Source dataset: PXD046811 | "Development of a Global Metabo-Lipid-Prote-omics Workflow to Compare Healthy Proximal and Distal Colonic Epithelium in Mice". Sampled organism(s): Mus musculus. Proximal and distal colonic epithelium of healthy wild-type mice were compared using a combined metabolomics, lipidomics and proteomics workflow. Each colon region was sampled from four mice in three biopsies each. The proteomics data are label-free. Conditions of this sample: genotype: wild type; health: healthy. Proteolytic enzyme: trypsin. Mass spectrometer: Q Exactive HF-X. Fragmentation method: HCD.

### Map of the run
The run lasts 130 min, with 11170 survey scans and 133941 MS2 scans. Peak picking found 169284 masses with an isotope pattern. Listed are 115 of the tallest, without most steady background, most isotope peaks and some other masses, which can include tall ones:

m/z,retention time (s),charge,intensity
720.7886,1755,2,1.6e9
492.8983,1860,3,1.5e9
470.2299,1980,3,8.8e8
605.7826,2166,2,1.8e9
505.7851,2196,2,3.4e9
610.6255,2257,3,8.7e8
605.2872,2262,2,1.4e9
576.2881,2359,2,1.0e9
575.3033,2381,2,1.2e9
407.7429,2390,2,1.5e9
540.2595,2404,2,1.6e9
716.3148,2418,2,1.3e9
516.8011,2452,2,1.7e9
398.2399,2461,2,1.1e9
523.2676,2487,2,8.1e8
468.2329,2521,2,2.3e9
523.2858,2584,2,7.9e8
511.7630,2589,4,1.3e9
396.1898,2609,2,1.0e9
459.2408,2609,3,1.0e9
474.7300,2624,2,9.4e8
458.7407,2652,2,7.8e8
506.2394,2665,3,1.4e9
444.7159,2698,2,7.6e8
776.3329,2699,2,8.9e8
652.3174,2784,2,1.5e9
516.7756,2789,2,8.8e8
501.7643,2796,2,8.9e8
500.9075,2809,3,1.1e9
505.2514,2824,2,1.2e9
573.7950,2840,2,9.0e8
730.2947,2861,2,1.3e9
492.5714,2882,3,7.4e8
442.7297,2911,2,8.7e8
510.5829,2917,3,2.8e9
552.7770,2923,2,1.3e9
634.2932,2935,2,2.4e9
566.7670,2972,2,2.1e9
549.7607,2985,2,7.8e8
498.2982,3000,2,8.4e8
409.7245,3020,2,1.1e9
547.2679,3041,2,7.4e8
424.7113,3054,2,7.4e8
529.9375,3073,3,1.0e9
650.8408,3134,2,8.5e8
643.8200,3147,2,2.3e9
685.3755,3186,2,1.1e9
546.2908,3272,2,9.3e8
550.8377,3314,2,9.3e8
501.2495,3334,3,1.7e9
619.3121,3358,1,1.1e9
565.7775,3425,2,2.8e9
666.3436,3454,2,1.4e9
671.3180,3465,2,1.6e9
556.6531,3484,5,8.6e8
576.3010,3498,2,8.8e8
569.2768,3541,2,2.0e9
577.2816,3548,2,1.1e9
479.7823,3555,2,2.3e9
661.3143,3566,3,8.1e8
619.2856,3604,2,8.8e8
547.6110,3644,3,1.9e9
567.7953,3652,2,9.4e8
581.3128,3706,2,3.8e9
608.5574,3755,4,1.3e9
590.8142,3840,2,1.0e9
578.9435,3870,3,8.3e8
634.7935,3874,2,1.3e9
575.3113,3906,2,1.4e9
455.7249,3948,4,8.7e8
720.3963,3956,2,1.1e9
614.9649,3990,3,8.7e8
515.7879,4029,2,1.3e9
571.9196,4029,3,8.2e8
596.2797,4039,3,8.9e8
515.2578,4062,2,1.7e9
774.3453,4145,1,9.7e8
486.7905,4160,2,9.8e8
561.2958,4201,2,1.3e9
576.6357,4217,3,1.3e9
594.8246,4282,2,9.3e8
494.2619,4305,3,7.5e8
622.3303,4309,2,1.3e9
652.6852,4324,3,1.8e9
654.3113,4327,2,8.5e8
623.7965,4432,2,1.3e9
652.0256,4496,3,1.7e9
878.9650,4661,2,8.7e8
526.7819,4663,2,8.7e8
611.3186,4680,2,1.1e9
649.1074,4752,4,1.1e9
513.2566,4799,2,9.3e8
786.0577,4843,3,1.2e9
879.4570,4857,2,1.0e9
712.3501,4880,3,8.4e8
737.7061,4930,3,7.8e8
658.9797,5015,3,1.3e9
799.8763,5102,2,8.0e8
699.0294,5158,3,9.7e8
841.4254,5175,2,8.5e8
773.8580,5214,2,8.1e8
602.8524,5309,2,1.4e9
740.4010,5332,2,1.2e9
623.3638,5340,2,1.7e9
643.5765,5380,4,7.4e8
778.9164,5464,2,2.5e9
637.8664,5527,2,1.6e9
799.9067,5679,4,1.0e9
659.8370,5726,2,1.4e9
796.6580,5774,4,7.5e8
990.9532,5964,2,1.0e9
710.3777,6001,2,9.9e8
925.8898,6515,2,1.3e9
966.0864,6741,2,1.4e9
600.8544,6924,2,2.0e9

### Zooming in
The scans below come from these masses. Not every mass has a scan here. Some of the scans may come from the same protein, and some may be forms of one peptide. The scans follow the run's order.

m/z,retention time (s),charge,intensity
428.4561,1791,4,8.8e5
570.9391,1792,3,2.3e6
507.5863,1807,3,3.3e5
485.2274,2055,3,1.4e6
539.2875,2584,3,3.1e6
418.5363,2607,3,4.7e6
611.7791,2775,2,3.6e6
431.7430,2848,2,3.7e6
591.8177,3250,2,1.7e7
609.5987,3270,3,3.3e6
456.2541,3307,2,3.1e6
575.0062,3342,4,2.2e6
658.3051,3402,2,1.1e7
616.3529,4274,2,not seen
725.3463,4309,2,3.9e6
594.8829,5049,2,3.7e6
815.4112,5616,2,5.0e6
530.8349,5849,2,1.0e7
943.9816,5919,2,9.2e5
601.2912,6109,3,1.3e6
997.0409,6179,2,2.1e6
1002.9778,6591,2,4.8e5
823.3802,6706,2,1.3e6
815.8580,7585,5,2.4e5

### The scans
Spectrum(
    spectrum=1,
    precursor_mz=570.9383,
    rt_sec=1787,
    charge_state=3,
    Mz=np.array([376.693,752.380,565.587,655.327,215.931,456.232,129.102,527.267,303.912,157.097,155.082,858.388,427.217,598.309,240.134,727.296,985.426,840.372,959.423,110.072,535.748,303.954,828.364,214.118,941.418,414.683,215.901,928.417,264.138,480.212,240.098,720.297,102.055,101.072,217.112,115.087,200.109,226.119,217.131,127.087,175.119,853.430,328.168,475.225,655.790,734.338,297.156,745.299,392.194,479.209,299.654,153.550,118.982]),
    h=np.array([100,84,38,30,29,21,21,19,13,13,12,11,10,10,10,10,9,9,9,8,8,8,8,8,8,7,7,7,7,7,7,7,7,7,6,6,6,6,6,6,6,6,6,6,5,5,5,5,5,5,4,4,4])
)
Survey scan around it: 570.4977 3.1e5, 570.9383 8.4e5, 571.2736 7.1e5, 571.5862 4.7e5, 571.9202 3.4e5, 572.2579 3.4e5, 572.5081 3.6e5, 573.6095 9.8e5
Candidates, best first:
- EKDQDELTPGAAGHSR - 0.99
Source protein: Scaffold attachment factor B2 (Safb2, Q80YR5)
Fragment assignments: 101.072: Imm-Q; 102.055: a1; 110.072: Imm-H; 127.087: internal PG-CO; 155.082: internal PG; 175.119: y1; 200.109: y3++; 226.119: internal PGA; 240.134: b2-H2O; 264.138: y5++; 297.156: internal PGAA; 299.654: y6++; 328.168: y7++; 376.693: y8++; 427.217: y9++; 456.232: y4; 527.267: y5; 598.309: y6; 655.327: y7; 727.296: b6-H2O; 745.299: b6; 752.380: y8; 840.372: b7-H2O; 853.430: y9; 858.388: b7; 941.418: b8-H2O; 959.423: b8

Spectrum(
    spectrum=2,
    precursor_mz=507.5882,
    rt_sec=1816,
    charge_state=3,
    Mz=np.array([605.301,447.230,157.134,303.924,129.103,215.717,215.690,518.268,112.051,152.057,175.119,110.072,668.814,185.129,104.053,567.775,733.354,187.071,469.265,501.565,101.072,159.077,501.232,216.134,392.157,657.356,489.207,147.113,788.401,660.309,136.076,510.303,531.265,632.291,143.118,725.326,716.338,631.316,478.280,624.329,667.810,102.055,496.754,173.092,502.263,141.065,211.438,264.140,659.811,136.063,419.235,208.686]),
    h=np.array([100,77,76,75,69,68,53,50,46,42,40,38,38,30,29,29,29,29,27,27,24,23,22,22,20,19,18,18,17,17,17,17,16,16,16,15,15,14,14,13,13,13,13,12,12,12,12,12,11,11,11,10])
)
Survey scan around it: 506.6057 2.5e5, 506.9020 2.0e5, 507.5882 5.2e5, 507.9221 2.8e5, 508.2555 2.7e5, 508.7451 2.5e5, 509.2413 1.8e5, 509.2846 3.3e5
Candidates, best first:
- ALSKQEMQSAGSQR - 0.99
Source protein: Heterogeneous nuclear ribonucleoprotein A3 (Hnrnpa3, Q8BG05)
Fragment assignments: 101.072: Imm-Q; 102.055: Imm-E; 104.053: Imm-M; 141.065: internal SA-H2O; 157.134: a2; 159.077: internal SA; 175.119: y1; 185.129: b2; 216.134: internal SK; 447.230: y4; 501.232: y5-NH3; 510.303: b5-H2O; 518.268: y5; 605.301: y6; 657.356: b6; 659.811: y12-H2O++; 660.309: y12-NH3++; 668.814: y12++; 716.338: y7-NH3; 733.354: y7; 788.401: b7

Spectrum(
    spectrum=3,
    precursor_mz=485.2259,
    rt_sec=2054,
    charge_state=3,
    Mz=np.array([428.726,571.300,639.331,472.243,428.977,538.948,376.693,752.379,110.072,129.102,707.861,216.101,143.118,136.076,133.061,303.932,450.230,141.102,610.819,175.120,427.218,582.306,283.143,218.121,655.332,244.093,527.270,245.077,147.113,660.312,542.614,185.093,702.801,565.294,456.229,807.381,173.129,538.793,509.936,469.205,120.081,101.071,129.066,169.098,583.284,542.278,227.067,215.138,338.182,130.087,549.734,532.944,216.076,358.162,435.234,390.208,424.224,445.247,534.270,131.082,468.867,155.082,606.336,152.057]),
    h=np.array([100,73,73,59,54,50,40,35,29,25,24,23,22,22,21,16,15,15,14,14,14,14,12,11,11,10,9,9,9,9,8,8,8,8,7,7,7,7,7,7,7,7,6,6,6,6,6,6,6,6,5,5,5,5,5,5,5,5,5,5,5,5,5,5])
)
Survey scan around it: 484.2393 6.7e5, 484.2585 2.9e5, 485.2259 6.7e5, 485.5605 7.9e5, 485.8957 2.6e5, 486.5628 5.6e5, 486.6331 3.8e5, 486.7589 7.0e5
Relative to scan 1, the neutral mass is about 257.14 Da lighter. The peaks in common include that scan's y1, y4, y5, y7, y8, y8++ and y9++.
Candidates, best first:
- DQDELTPGAAGHSR - 0.99
Source protein: Scaffold attachment factor B2 (Safb2, Q80YR5)
Fragment assignments: 101.071: Imm-Q; 110.072: Imm-H; 175.120: y1; 216.101: a2; 227.067: b2-NH3; 244.093: b2; 376.693: y8++; 427.218: y9++; 456.229: y4; 527.270: y5; 655.332: y7; 752.379: y8

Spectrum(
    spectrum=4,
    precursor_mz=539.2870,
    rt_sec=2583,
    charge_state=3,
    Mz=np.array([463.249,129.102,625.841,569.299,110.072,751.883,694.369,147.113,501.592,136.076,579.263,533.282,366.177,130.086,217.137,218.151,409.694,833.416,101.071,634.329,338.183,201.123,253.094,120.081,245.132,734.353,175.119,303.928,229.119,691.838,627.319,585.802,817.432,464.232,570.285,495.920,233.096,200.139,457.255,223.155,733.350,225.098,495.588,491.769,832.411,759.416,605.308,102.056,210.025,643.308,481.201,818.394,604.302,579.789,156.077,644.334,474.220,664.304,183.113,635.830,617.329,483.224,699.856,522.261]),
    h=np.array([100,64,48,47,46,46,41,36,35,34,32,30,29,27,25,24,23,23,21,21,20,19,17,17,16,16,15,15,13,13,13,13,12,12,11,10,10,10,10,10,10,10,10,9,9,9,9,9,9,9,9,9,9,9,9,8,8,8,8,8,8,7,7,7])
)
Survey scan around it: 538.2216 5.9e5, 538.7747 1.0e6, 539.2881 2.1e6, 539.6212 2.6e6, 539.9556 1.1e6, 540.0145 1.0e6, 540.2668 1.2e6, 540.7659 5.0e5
Candidates, best first:
- IDHIYREETLQAK - 0.99
Source protein: Nitric oxide synthase 1 (Nos1, Q9Z0J4)
Fragment assignments: 101.071: Imm-Q; 102.056: Imm-E; 110.072: Imm-H; 129.102: y1-H2O; 130.086: y1-NH3; 136.076: Imm-Y; 147.113: y1; 200.139: y2-H2O; 201.123: a2; 218.151: y2; 225.098: internal DH-CO; 229.119: b2; 253.094: internal DH; 338.183: a3; 366.177: b3; 463.249: y11+++; 501.592: y12+++; 533.282: precursor-H2O+++; 569.299: y9++; 570.285: b9-H2O++; 617.329: y10-NH3++; 625.841: y10++; 627.319: b10-NH3++; 635.830: b10++; 694.369: y11++; 699.856: b11++; 751.883: y12++

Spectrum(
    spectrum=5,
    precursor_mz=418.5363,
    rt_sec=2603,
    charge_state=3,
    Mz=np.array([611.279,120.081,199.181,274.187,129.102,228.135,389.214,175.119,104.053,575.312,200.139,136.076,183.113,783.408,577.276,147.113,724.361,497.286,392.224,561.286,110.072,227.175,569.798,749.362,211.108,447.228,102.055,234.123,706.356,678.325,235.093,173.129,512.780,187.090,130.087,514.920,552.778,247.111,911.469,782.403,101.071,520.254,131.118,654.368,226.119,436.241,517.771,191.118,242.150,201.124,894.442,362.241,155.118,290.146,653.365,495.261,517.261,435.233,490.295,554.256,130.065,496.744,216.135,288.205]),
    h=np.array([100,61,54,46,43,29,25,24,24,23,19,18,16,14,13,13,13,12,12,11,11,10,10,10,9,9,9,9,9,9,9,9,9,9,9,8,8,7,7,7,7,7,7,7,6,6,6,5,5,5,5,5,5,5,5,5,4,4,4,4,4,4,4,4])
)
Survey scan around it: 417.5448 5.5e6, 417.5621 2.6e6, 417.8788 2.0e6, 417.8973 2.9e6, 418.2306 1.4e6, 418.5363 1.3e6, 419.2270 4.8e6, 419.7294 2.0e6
Candidates, best first:
- NFDKATGMDVR - 0.99
Source protein: Caspase-7 (Casp7, P97864)
Fragment assignments: 104.053: Imm-M; 120.081: Imm-F; 175.119: y1; 234.123: a2; 274.187: y2; 389.214: y3; 496.744: y9++; 520.254: y4; 577.276: y5; 678.325: y6; 749.362: y7

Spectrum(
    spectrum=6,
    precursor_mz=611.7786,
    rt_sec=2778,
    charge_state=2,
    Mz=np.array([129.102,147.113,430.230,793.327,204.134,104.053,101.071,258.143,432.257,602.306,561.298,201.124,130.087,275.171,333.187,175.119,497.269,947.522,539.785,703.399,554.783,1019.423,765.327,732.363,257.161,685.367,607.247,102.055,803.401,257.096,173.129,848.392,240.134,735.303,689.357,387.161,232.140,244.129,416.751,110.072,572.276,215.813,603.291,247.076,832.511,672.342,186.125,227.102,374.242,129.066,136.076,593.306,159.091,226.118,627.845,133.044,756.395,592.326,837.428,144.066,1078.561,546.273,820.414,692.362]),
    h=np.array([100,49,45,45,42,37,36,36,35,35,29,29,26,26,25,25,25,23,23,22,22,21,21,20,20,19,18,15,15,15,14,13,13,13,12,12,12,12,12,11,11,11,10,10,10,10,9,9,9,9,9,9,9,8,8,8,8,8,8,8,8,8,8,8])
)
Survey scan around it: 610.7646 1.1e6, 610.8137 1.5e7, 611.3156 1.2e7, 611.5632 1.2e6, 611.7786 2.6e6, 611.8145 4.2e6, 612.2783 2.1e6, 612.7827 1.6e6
Candidates, best first:
- RDDGYWPEGK - 0.99
Source protein: Scaffold attachment factor B2 (Safb2, Q80YR5)
Fragment assignments: 102.055: Imm-E; 129.102: y1-H2O; 130.087: y1-NH3; 136.076: Imm-Y; 147.113: y1; 159.091: Imm-W; 186.125: y2-H2O; 204.134: y2; 387.161: b3; 430.230: y4; 607.247: b5; 765.327: a6; 793.327: b6; 1019.423: b8

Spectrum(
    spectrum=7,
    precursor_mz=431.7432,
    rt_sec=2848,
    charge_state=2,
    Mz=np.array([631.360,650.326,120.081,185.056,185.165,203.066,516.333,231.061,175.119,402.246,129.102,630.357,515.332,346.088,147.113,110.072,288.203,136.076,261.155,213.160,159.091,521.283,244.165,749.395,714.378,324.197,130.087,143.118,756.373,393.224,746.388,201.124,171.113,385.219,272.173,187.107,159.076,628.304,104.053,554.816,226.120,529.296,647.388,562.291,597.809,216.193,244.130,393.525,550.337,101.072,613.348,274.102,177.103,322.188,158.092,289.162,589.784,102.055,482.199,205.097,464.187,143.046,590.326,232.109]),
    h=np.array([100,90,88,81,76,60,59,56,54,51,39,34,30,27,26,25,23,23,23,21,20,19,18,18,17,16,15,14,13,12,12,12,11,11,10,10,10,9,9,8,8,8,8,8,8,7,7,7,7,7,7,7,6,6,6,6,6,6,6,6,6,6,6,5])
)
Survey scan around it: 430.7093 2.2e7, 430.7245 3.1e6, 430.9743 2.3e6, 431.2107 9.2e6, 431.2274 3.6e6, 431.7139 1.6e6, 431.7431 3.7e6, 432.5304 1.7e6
Candidates, best first:
- LVEQAFR - 0.99
Source protein: Forkhead box protein K1 (Foxk1, P42128) (or a close relative)
Fragment assignments: 101.072: Imm-Q; 102.055: Imm-E; 120.081: Imm-F; 158.092: y1-NH3; 175.119: y1; 185.165: a2; 213.160: b2; 322.188: y2; 393.224: y3; 521.283: y4; 650.326: y5; 749.395: y6
Probably mixed in: DDDLNLR, charge 2, m/z 430.71; its peaks: 231.061: b2; 288.203: y2; 346.088: b3; 402.246: y3; 515.332: y4; 630.357: y5

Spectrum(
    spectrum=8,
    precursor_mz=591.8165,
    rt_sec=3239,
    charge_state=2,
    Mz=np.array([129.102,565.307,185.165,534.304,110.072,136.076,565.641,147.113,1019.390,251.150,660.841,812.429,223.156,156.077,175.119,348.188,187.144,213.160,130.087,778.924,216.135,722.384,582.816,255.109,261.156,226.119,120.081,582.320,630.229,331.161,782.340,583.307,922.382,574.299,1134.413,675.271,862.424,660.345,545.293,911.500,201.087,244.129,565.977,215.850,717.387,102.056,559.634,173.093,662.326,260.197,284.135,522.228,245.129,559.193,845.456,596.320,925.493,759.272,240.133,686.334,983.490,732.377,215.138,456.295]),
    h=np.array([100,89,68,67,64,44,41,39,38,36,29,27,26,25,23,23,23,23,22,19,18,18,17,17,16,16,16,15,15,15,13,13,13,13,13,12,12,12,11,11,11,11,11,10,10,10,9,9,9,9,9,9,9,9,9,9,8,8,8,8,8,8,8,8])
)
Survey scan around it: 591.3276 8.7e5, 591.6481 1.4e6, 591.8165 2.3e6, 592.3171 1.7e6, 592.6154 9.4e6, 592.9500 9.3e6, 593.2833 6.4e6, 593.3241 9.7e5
Candidates, best first:
- DRVPTYLYR - 0.99
Source protein: Caspase-7 (Casp7, P97864)
Fragment assignments: 136.076: Imm-Y; 175.119: y1; 226.119: b4-NH3++; 255.109: b2-NH3; 534.304: y8++; 582.816: precursor-H2O++; 583.307: precursor-NH3++; 596.320: y4-H2O; 732.377: b6; 812.429: y6; 845.456: b7; 911.500: y7

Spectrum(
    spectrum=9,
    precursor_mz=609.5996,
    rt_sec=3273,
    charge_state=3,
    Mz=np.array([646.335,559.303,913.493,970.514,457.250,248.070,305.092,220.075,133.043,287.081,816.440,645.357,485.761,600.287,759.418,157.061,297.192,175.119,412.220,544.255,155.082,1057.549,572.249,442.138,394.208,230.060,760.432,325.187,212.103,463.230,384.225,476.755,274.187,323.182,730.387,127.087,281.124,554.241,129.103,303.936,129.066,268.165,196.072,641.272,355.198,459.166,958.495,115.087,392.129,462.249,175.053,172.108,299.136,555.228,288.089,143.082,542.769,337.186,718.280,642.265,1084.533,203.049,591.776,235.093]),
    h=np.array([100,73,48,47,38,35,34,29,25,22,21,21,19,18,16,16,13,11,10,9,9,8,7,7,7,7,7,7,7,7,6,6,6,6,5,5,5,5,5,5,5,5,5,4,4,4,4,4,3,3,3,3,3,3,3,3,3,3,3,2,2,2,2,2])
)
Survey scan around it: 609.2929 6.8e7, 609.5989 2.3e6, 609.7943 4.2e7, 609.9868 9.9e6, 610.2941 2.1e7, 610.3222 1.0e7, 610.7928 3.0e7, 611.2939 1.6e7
Candidates, best first:
- MREGDELC[Carbamidomethyl]GQEEAFR - 0.60
Source protein: Nitric oxide synthase 1 (Nos1, Q9Z0J4), if the peptide is right
Fragment assignments: 133.043: Imm-C(cam); 175.119: y1; 718.280: b6
Probably mixed in: C[Carbamidomethyl]SGPGLSPGMVR, charge 2, m/z 609.29; its peaks: 248.070: b2; 274.187: y2; 305.092: b3; 459.166: b5; 462.249: y4; 559.303: y5; 572.249: b6; 646.335: y6; 759.418: y7; 816.440: y8; 913.493: y9; 970.514: y10; 1057.549: y11

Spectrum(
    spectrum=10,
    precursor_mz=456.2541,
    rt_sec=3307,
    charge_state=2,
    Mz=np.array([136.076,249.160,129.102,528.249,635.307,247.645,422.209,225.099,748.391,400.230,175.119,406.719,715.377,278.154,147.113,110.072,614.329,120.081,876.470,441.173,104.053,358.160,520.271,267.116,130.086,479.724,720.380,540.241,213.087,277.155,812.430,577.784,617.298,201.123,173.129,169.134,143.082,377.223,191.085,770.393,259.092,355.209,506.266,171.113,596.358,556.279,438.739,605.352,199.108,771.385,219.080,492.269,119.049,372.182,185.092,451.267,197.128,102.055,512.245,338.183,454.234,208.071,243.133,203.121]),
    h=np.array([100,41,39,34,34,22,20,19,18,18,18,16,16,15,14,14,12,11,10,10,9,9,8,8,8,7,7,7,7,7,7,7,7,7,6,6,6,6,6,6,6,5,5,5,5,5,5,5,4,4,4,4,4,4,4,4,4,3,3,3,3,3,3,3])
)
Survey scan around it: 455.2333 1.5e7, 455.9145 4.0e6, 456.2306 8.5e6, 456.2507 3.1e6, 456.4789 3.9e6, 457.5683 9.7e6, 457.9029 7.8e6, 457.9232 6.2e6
Candidates, best first:
- VPTYLYR - 0.99
Source protein: Caspase-7 (Casp7, P97864)
Fragment assignments: 136.076: Imm-Y; 169.134: a2; 175.119: y1; 197.128: b2; 338.183: y2; 406.719: y6++; 451.267: y3; 614.329: y4; 715.377: y5; 812.430: y6
Probably mixed in: YLEEVMK, charge 2, m/z 456.23; its peaks: 147.113: y1; 277.155: b2; 278.154: y2; 377.223: y3; 506.266: y4; 635.307: y5; 748.391: y6

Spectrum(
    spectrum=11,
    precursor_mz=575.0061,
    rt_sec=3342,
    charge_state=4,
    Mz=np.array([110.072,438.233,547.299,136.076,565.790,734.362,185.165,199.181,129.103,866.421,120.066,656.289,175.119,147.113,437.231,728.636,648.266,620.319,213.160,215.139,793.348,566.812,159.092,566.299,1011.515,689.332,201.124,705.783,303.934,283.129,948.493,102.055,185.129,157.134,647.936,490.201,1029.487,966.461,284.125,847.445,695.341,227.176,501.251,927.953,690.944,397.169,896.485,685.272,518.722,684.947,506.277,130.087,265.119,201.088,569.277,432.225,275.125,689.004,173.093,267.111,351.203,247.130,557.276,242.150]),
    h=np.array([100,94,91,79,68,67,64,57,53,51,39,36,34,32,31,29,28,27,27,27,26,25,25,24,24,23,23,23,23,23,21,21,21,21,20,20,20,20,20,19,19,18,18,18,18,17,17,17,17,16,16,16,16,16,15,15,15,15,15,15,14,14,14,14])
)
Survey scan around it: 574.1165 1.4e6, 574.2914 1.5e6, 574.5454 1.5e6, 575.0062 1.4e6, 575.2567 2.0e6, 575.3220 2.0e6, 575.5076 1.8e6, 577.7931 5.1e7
Candidates, best first:
- LLEHHAWDSGDGWHGYSSDK - 0.90
Source protein: Scaffold attachment factor B2 (Safb2, Q80YR5)
Fragment assignments: 102.055: Imm-E; 110.072: Imm-H; 129.103: y1-H2O; 130.087: y1-NH3; 136.076: Imm-Y; 147.113: y1; 159.092: Imm-W; 199.181: a2; 227.176: b2; 265.119: y7+++; 518.722: y9++; 647.936: y17+++; 648.266: y12++; 656.289: y6; 690.944: y18+++; 705.783: y13++; 728.636: y19+++; 793.348: y7
Probably mixed in: EATLNNSLMR, charge 2, m/z 574.79; its peaks: 175.119: y1; 201.088: b2; 506.277: y4; 620.319: y5; 734.362: y6; 847.445: y7; 948.493: y8

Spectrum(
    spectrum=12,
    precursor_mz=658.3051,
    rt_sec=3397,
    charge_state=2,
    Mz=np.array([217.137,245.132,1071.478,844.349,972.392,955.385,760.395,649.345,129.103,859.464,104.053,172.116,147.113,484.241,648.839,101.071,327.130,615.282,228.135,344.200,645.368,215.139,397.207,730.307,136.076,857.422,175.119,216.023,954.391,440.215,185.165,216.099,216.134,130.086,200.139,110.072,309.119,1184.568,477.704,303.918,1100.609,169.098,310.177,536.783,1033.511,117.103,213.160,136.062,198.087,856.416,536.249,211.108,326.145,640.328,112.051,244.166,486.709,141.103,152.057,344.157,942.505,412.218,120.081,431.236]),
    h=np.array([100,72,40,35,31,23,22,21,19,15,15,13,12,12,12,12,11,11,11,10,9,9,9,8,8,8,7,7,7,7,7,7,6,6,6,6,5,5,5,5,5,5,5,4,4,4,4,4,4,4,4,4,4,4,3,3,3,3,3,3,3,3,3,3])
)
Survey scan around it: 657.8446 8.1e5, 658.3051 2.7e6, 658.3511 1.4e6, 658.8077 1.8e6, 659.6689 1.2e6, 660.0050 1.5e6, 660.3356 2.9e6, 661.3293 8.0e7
Candidates, best first:
- MLVQNDMSSYK - 0.99
Source protein: Acyl-coenzyme A synthetase ACSM3, mitochondrial (Acsm3, Q3UNX5)
Fragment assignments: 101.071: Imm-Q; 104.053: Imm-M; 129.103: y1-H2O; 130.086: y1-NH3; 136.076: Imm-Y; 147.113: y1; 185.165: internal LV-CO; 200.139: internal VQ-CO; 213.160: internal LV; 217.137: a2; 228.135: internal VQ; 245.132: b2; 310.177: y2; 344.200: b3; 397.207: y3; 477.704: y8-H2O++; 484.241: y4; 486.709: y8++; 536.249: y9++; 615.282: y5; 730.307: y6; 844.349: y7; 954.391: y8-H2O; 955.385: y8-NH3; 1071.478: y9; 1184.568: y10
Probably mixed in: QSQLVDTLQQR, charge 2, m/z 658.35; its peaks: 175.119: y1; 216.099: b2; 344.157: b3; 431.236: y3; 645.368: y5; 760.395: y6; 859.464: y7; 1100.609: y9

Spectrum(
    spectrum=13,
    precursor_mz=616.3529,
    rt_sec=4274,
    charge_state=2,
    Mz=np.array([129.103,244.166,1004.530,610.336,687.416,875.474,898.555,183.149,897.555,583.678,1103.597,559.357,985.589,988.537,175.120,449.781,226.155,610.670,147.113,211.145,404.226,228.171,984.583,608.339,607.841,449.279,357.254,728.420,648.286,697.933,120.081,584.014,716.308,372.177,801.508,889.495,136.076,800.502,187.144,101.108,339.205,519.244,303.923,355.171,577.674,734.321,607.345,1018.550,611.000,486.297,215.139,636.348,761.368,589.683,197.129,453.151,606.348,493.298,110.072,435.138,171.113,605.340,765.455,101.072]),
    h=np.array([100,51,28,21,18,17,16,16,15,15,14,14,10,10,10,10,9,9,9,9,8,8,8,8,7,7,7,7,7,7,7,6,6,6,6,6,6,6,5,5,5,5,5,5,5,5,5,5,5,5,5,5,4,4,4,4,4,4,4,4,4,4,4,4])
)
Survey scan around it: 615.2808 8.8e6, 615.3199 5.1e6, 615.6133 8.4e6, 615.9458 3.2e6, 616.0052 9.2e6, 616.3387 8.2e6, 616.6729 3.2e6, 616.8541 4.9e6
Candidates, best first:
- KVEFIEELPK - 0.99
Source protein: Acyl-coenzyme A synthetase ACSM3, mitochondrial (Acsm3, Q3UNX5)
Fragment assignments: 101.108: a1; 120.081: Imm-F; 129.103: y1-H2O; 147.113: y1; 211.145: b2-NH3; 226.155: y2-H2O; 228.171: b2; 244.166: y2; 339.205: b3-H2O; 357.254: y3; 372.177: internal IEE; 486.297: y4; 519.244: internal EFIE; 607.345: precursor-H2O++; 607.841: precursor-NH3++; 608.339: precursor-NH3++ M+1; 728.420: y6; 988.537: b8; 1004.530: y8; 1103.597: y9

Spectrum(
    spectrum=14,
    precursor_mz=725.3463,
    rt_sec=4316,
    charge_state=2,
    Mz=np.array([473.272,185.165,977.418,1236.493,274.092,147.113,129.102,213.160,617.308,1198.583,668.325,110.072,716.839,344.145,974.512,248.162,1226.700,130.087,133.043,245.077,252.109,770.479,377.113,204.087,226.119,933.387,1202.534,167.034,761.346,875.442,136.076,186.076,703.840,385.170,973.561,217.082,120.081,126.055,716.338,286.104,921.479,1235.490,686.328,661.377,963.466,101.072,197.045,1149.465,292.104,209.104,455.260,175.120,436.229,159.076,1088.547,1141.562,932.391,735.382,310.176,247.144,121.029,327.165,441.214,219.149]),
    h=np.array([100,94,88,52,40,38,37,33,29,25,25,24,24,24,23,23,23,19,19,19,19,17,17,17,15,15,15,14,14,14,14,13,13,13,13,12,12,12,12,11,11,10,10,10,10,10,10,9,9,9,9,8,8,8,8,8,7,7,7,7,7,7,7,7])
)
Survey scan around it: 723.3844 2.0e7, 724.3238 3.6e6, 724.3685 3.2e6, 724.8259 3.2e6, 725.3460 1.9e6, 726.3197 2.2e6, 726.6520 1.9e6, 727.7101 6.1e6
Candidates, best first:
- TDC[Carbamidomethyl]VVMRDPQTK - 0.99
Source protein: Heterogeneous nuclear ribonucleoprotein A3 (Hnrnpa3, Q8BG05)
Fragment assignments: 101.072: Imm-Q; 129.102: y1-H2O; 130.087: y1-NH3; 133.043: Imm-C(cam); 147.113: y1; 217.082: b2; 248.162: y2; 327.165: internal PQT; 377.113: b3; 455.260: y4-H2O; 473.272: y4; 617.308: y10++; 716.338: precursor-H2O++; 716.839: precursor-NH3++; 875.442: y7; 974.512: y8; 977.418: b8; 1202.534: b10

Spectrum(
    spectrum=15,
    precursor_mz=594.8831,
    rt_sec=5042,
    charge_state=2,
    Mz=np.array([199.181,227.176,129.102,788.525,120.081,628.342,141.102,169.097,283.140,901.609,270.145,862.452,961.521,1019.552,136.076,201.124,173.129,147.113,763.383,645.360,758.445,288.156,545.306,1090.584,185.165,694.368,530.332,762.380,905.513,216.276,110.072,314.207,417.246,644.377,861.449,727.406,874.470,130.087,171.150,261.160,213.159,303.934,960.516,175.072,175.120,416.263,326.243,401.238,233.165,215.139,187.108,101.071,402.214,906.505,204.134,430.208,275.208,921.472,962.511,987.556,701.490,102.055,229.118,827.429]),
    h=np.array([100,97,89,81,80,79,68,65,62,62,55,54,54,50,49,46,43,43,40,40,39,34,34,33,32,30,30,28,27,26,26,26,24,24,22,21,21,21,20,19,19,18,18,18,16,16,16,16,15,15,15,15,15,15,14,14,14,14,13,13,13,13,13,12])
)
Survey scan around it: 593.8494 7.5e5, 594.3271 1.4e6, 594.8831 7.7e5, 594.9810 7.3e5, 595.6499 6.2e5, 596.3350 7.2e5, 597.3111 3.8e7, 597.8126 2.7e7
Candidates, best first:
- SSIISSILLKK - 0.99
Source protein: Caspase-7 (Casp7, P97864)
Fragment assignments: 129.102: y1-H2O; 130.087: y1-NH3; 147.113: y1; 175.072: b2; 270.145: b3-H2O; 275.208: y2; 288.156: b3; 401.238: b4; 701.490: y6; 788.525: y7; 901.609: y8
Probably mixed in: LLVVC[Carbamidomethyl]DVALGK, charge 2, m/z 593.85; its peaks: 204.134: y2; 227.176: b2; 326.243: b3; 762.380: y7; 861.449: y8; 960.516: y9

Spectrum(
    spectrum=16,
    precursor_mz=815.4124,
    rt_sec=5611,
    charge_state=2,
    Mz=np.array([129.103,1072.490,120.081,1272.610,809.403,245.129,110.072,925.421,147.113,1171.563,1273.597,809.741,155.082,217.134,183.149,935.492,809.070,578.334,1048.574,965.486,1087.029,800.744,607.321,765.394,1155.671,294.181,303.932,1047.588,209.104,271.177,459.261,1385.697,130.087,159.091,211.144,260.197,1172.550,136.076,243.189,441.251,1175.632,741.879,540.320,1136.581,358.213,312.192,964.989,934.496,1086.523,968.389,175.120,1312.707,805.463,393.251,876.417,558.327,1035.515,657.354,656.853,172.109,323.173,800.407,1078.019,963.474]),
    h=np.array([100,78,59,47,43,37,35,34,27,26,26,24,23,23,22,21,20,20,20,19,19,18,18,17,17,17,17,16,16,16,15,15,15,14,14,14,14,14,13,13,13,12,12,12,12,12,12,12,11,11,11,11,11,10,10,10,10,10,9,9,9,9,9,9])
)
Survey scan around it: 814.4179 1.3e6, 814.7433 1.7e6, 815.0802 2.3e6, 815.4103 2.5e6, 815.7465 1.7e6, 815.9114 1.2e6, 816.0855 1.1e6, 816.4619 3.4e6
Candidates, best first:
- FPITVFC[Carbamidomethyl]SAPTAYR - 0.99
Source protein: Acyl-coenzyme A synthetase ACSM3, mitochondrial (Acsm3, Q3UNX5)
Fragment assignments: 120.081: Imm-F; 136.076: Imm-Y; 175.120: y1; 217.134: a2; 245.129: b2; 294.181: internal PIT-H2O; 312.192: internal PIT; 358.213: b3; 441.251: b4-H2O; 459.261: b4; 540.320: b5-H2O; 558.327: b5; 607.321: y5; 741.879: y13++; 765.394: y7; 925.421: y8; 1072.490: y9; 1171.563: y10; 1272.610: y11; 1385.697: y12

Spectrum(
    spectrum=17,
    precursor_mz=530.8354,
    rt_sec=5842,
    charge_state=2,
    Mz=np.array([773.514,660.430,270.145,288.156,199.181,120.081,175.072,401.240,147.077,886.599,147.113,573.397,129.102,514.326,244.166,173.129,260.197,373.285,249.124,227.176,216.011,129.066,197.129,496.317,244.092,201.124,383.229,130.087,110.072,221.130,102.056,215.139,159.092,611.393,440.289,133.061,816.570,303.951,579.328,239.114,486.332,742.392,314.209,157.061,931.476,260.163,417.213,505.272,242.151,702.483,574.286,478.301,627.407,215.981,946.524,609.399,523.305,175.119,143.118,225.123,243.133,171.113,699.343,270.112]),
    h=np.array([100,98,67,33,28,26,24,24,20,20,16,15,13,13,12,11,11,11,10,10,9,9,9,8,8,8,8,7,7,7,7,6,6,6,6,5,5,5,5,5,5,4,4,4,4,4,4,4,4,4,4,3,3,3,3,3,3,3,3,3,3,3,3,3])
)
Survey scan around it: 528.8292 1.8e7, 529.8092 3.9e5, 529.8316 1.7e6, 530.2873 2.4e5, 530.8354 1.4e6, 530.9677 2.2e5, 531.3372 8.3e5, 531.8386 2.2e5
Against scan 15, the neutral mass is about 128.10 Da lighter. Recurring here: scan 15's b2, b3, b4 and y1. Moved by the same mass: scan 15's y6 to 573.397 (y5 here), y7 to 660.430 (y6 here), y8 to 773.514 (y7 here).
Candidates, best first:
- SSIISSILLK - 0.99
Source protein: Caspase-7 (Casp7, P97864)
Fragment assignments: 129.102: y1-H2O; 130.087: y1-NH3; 147.077: a2; 147.113: y1; 157.061: b2-H2O; 173.129: internal SI-CO; 175.072: b2; 199.181: internal II-CO; 201.124: internal SI; 227.176: internal II; 260.163: a3; 260.197: y2; 270.145: b3-H2O; 288.156: b3; 314.209: internal SII; 373.285: y3; 383.229: b4-H2O; 401.240: b4; 573.397: y5; 660.430: y6; 773.514: y7; 886.599: y8

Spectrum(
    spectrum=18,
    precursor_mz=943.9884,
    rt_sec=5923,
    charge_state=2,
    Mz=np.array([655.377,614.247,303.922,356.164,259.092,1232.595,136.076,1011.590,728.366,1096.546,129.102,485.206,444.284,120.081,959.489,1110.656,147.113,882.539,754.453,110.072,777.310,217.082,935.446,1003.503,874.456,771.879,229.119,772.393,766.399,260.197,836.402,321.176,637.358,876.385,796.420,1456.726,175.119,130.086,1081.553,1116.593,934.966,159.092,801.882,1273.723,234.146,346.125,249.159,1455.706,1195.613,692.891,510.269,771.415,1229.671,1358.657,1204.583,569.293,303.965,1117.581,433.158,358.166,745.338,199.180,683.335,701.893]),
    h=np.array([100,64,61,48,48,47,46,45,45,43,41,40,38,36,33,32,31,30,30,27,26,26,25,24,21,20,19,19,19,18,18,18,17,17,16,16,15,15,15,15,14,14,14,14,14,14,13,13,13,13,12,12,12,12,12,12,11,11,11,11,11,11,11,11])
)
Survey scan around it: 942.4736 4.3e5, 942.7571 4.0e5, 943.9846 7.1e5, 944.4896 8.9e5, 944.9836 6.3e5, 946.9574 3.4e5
Candidates, best first:
- C[Pyro-carbamidomethyl]LVEEYVEKVPNPSLK - 0.70
Source protein: Mapk-regulated corepressor-interacting protein 1 (Mcrip1, Q3UGS4), if the peptide is right
Fragment assignments: 129.102: y1-H2O; 130.086: y1-NH3; 136.076: Imm-Y; 147.113: y1; 229.119: internal VE; 259.092: internal EE; 260.197: y2; 356.164: b3; 444.284: y4; 485.206: b4; 614.247: b5; 637.358: y11++; 655.377: y6; 692.891: y12-H2O++; 701.893: y12++; 754.453: y7; 766.399: y13++; 777.310: b6; 876.385: b7; 882.539: y8; 934.966: precursor-H2O++; 1011.590: y9; 1110.656: y10; 1232.595: b10; 1273.723: y11

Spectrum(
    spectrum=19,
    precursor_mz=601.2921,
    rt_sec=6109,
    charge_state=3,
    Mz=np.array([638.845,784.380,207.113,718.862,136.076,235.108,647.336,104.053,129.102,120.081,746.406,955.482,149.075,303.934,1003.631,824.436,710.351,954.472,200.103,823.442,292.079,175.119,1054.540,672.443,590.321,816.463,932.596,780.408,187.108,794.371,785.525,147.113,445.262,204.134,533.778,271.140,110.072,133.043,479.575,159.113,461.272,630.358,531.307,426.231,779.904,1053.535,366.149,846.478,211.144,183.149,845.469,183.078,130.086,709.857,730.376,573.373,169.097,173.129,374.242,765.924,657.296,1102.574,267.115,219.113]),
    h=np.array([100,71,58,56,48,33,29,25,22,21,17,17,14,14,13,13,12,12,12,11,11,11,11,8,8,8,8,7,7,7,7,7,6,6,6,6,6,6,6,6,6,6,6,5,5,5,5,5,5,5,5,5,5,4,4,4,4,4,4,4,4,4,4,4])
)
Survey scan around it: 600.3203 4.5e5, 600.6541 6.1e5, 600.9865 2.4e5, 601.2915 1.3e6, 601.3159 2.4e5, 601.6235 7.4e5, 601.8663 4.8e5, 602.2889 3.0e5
Candidates, best first:
- AYMC[Carbamidomethyl]PLMTFIEGGRR - 0.99
Source protein: SEC24 homolog C, COPII coat complex component (Sec24c, G3X972)
Fragment assignments: 104.053: Imm-M; 120.081: Imm-F; 133.043: Imm-C(cam); 136.076: Imm-Y; 175.119: y1; 183.149: internal PL-CO; 207.113: a2; 211.144: internal PL; 235.108: b2; 292.079: internal MC[Carbamidomethyl]; 366.149: b3; 445.262: y4; 479.575: y12+++; 533.778: y9++; 590.321: y10++; 638.845: y11++; 709.857: y12-H2O++; 710.351: y12-NH3++; 718.862: y12++; 784.380: y13++
Probably mixed in: KGFEFTLMVVGESGLGK, charge 3, m/z 600.32; its peaks: 147.113: y1; 204.134: y2; 374.242: y4; 461.272: y5; 647.336: y7; 746.406: y8; 823.442: b7; 845.469: y9; 954.472: b8

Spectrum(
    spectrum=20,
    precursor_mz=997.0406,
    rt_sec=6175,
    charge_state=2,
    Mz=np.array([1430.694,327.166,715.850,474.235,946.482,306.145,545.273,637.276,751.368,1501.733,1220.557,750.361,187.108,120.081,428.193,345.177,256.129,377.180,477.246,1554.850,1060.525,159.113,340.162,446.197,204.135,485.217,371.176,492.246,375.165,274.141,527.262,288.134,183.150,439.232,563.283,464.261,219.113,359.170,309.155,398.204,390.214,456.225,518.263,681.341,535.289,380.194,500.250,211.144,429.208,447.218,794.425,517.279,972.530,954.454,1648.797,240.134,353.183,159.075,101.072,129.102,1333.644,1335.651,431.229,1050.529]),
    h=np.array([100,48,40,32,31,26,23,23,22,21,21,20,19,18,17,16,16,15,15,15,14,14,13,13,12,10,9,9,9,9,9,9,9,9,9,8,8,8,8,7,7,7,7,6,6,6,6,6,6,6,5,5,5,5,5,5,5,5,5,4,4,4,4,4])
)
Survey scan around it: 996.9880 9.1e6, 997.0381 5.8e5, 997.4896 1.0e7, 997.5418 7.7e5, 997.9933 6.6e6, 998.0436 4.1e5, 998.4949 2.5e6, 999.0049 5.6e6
Candidates, best first:
- NPQVPC[Carbamidomethyl]ILVGPGTGIAPFR - 0.60
Source protein: Nitric oxide synthase 1 (Nos1, Q9Z0J4), if the peptide is right
Fragment assignments: 101.072: Imm-Q; 120.081: Imm-F; 340.162: b3; 439.232: b4; 518.263: b5-H2O; 972.530: y10; 1554.850: y15
Probably mixed in: SVSAFAPIC[Carbamidomethyl]NPVLC[Carbamidomethyl]SWGK, charge 2, m/z 996.99; its peaks: 187.108: b2; 204.135: y2; 274.141: b3; 345.177: b4; 390.214: y3; 477.246: y4; 492.246: b5; 563.283: b6; 637.276: y5; 750.361: y6; 946.482: y8; 1060.525: y9; 1220.557: y10; 1333.644: y11; 1430.694: y12; 1501.733: y13; 1648.797: y14

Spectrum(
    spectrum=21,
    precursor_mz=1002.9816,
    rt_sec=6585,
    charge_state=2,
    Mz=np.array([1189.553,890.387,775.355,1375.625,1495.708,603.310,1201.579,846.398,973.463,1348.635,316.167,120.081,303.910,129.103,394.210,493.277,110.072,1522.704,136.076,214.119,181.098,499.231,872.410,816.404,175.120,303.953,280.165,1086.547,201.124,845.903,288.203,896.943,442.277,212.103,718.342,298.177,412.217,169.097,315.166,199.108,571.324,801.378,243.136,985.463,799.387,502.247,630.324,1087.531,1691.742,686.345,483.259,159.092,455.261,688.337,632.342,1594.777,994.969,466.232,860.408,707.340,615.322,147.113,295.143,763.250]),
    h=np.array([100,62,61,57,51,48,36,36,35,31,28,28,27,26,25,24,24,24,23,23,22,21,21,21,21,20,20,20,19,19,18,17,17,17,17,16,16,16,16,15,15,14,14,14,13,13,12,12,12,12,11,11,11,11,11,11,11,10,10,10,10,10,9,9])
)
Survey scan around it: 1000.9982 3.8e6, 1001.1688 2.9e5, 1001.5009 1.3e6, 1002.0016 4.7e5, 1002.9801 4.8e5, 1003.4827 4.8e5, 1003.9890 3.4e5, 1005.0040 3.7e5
Candidates, best first:
- LSNPAFWWIDGN[Deamidated]GEELR - 0.99
Source protein: Acyl-coenzyme A synthetase ACSM3, mitochondrial (Acsm3, Q3UNX5)
Fragment assignments: 120.081: Imm-F; 159.092: Imm-W; 169.097: internal PA; 175.120: y1; 201.124: b2; 212.103: internal NP; 243.136: internal EL; 288.203: y2; 315.166: b3; 316.167: internal PAF; 394.210: b4-H2O; 412.217: b4; 455.261: a5; 466.232: b5-NH3; 483.259: b5; 502.247: y9++; 603.310: y5; 630.324: b6; 718.342: y6; 775.355: y7; 799.387: b7-NH3; 816.404: b7; 845.903: y14++; 846.398: y14++ M+1; 890.387: y8; 985.463: b8-NH3; 1189.553: y10; 1375.625: y11; 1522.704: y12

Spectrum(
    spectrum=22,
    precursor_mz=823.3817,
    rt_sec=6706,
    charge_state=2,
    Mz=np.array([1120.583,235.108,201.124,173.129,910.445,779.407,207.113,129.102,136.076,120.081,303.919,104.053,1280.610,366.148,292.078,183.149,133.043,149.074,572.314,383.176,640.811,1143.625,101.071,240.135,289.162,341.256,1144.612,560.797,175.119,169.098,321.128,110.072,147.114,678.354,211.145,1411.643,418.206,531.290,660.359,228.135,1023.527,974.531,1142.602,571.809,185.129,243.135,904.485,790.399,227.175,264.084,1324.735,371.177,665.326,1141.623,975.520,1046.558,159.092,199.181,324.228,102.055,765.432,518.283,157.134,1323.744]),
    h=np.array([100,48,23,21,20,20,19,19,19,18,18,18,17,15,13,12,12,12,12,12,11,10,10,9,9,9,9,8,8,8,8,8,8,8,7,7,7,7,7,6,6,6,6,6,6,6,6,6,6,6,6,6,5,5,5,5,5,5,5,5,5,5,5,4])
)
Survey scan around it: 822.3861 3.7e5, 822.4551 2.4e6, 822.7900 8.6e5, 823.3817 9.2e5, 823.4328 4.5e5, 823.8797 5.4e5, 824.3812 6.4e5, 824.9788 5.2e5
Against scan 19, this peptide measures about 156.11 Da lighter. Shared peaks include scan 19's b2, b3 and y1. Shifted by that mass, divided by the ion's charge: scan 19's y4 to 289.162 (y3 here), y11++ to 560.797 (y10++ here), y12++ to 640.811 (y11++ here).
Candidates, best first:
- AYMC[Carbamidomethyl]PLMTFIEGGR - 0.99
Source protein: SEC24 homolog C, COPII coat complex component (Sec24c, G3X972)
Fragment assignments: 102.055: Imm-E; 104.053: Imm-M; 120.081: Imm-F; 133.043: Imm-C(cam); 136.076: Imm-Y; 175.119: y1; 183.149: internal PL-CO; 207.113: a2; 211.145: internal PL; 235.108: b2; 243.135: internal IE; 264.084: internal MC[Carbamidomethyl]-CO; 289.162: y3; 292.078: internal MC[Carbamidomethyl]; 366.148: b3; 371.177: internal C[Carbamidomethyl]PL; 418.206: y4; 531.290: y5; 560.797: y10++; 640.811: y11++; 678.354: y6; 779.407: y7; 910.445: y8; 1023.527: y9; 1120.583: y10; 1280.610: y11; 1411.643: y12

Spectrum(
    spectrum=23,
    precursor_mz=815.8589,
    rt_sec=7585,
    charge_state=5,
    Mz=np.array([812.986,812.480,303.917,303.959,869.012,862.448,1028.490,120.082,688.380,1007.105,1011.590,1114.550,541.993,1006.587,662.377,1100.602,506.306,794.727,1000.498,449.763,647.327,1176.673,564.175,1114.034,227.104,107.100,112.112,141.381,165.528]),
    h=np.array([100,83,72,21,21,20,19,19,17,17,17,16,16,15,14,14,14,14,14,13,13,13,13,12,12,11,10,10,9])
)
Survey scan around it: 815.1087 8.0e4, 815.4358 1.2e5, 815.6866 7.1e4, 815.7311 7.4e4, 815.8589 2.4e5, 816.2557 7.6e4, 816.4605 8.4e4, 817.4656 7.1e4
Candidates, best first:
- GRFDVLPLLLQANGNDPELFQIPPELVLEVPIRHPK picked at isotope +1 - 0.50
- GRFDVLPLLLQAN[Deamidated]GNDPELFQIPPELVLEVPIRHPK - 0.05
Source protein: Nitric oxide synthase 1 (Nos1, Q9Z0J4), if the peptide is right
Fragment assignments, taking the likeliest candidate: 120.082: Imm-F; 449.763: b8++; 506.306: b9++; 541.993: y14+++; 688.380: b6; 812.480: y14++; 812.986: y14++ M+1; 862.448: b16++; 869.012: y15++; 1006.587: y17++; 1011.590: b9

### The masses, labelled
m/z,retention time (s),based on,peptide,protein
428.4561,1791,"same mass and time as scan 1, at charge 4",EKDQDELTPGAAGHSR,Safb2
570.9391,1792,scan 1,EKDQDELTPGAAGHSR,Safb2
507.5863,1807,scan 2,ALSKQEMQSAGSQR,Hnrnpa3
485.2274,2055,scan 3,DQDELTPGAAGHSR,Safb2
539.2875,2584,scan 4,IDHIYREETLQAK,Nos1
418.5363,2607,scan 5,NFDKATGMDVR,Casp7
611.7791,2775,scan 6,RDDGYWPEGK,Safb2
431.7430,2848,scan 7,LVEQAFR,Foxk1 (or a close relative)
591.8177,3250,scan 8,DRVPTYLYR,Casp7
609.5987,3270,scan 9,MREGDELC[Carbamidomethyl]GQEEAFR (uncertain),"Nos1, if the peptide is right"
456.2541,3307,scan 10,VPTYLYR,Casp7
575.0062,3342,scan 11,LLEHHAWDSGDGWHGYSSDK,Safb2
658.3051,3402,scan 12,MLVQNDMSSYK,Acsm3
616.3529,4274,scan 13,KVEFIEELPK,Acsm3
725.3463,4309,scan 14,TDC[Carbamidomethyl]VVMRDPQTK,Hnrnpa3
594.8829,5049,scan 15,SSIISSILLKK,Casp7
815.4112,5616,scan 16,FPITVFC[Carbamidomethyl]SAPTAYR,Acsm3
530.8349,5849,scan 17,SSIISSILLK,Casp7
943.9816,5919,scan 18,C[Pyro-carbamidomethyl]LVEEYVEKVPNPSLK (uncertain),"Mcrip1, if the peptide is right"
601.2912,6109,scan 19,AYMC[Carbamidomethyl]PLMTFIEGGRR,Sec24c
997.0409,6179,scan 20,NPQVPC[Carbamidomethyl]ILVGPGTGIAPFR (uncertain),"Nos1, if the peptide is right"
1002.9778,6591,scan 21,LSNPAFWWIDGN[Deamidated]GEELR,Acsm3
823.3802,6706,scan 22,AYMC[Carbamidomethyl]PLMTFIEGGR,Sec24c
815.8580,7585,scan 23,GRFDVLPLLLQANGNDPELFQIPPELVLEVPIRHPK picked at isotope +1 (only a guess),"Nos1, if the peptide is right"

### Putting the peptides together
- Scans 1, 3, 6 and 11: 4 peptides of Scaffold attachment factor B2 (Safb2, Q80YR5). These scans cover residues 586-601, 780-789 and 851-870 of its 991 residues.
- Scans 2 and 14: 2 peptides of Heterogeneous nuclear ribonucleoprotein A3 (Hnrnpa3, Q8BG05). These scans cover residues 62-73 and 201-214 of its 379 residues.
- Scans 5, 8, 10, 15 and 17: 5 peptides of Caspase-7 (Casp7, P97864). These scans cover residues 29-39, 53-61 and 77-87 of its 303 residues.
- Scans 12, 13, 16 and 21: 4 peptides of Acyl-coenzyme A synthetase ACSM3, mitochondrial (Acsm3, Q3UNX5). These scans cover residues 72-88, 312-336 and 552-561 of its 580 residues.
- Scans 19 and 22: 2 peptides of SEC24 homolog C, COPII coat complex component (Sec24c, G3X972). These scans cover residues 432-446 of its 1096 residues.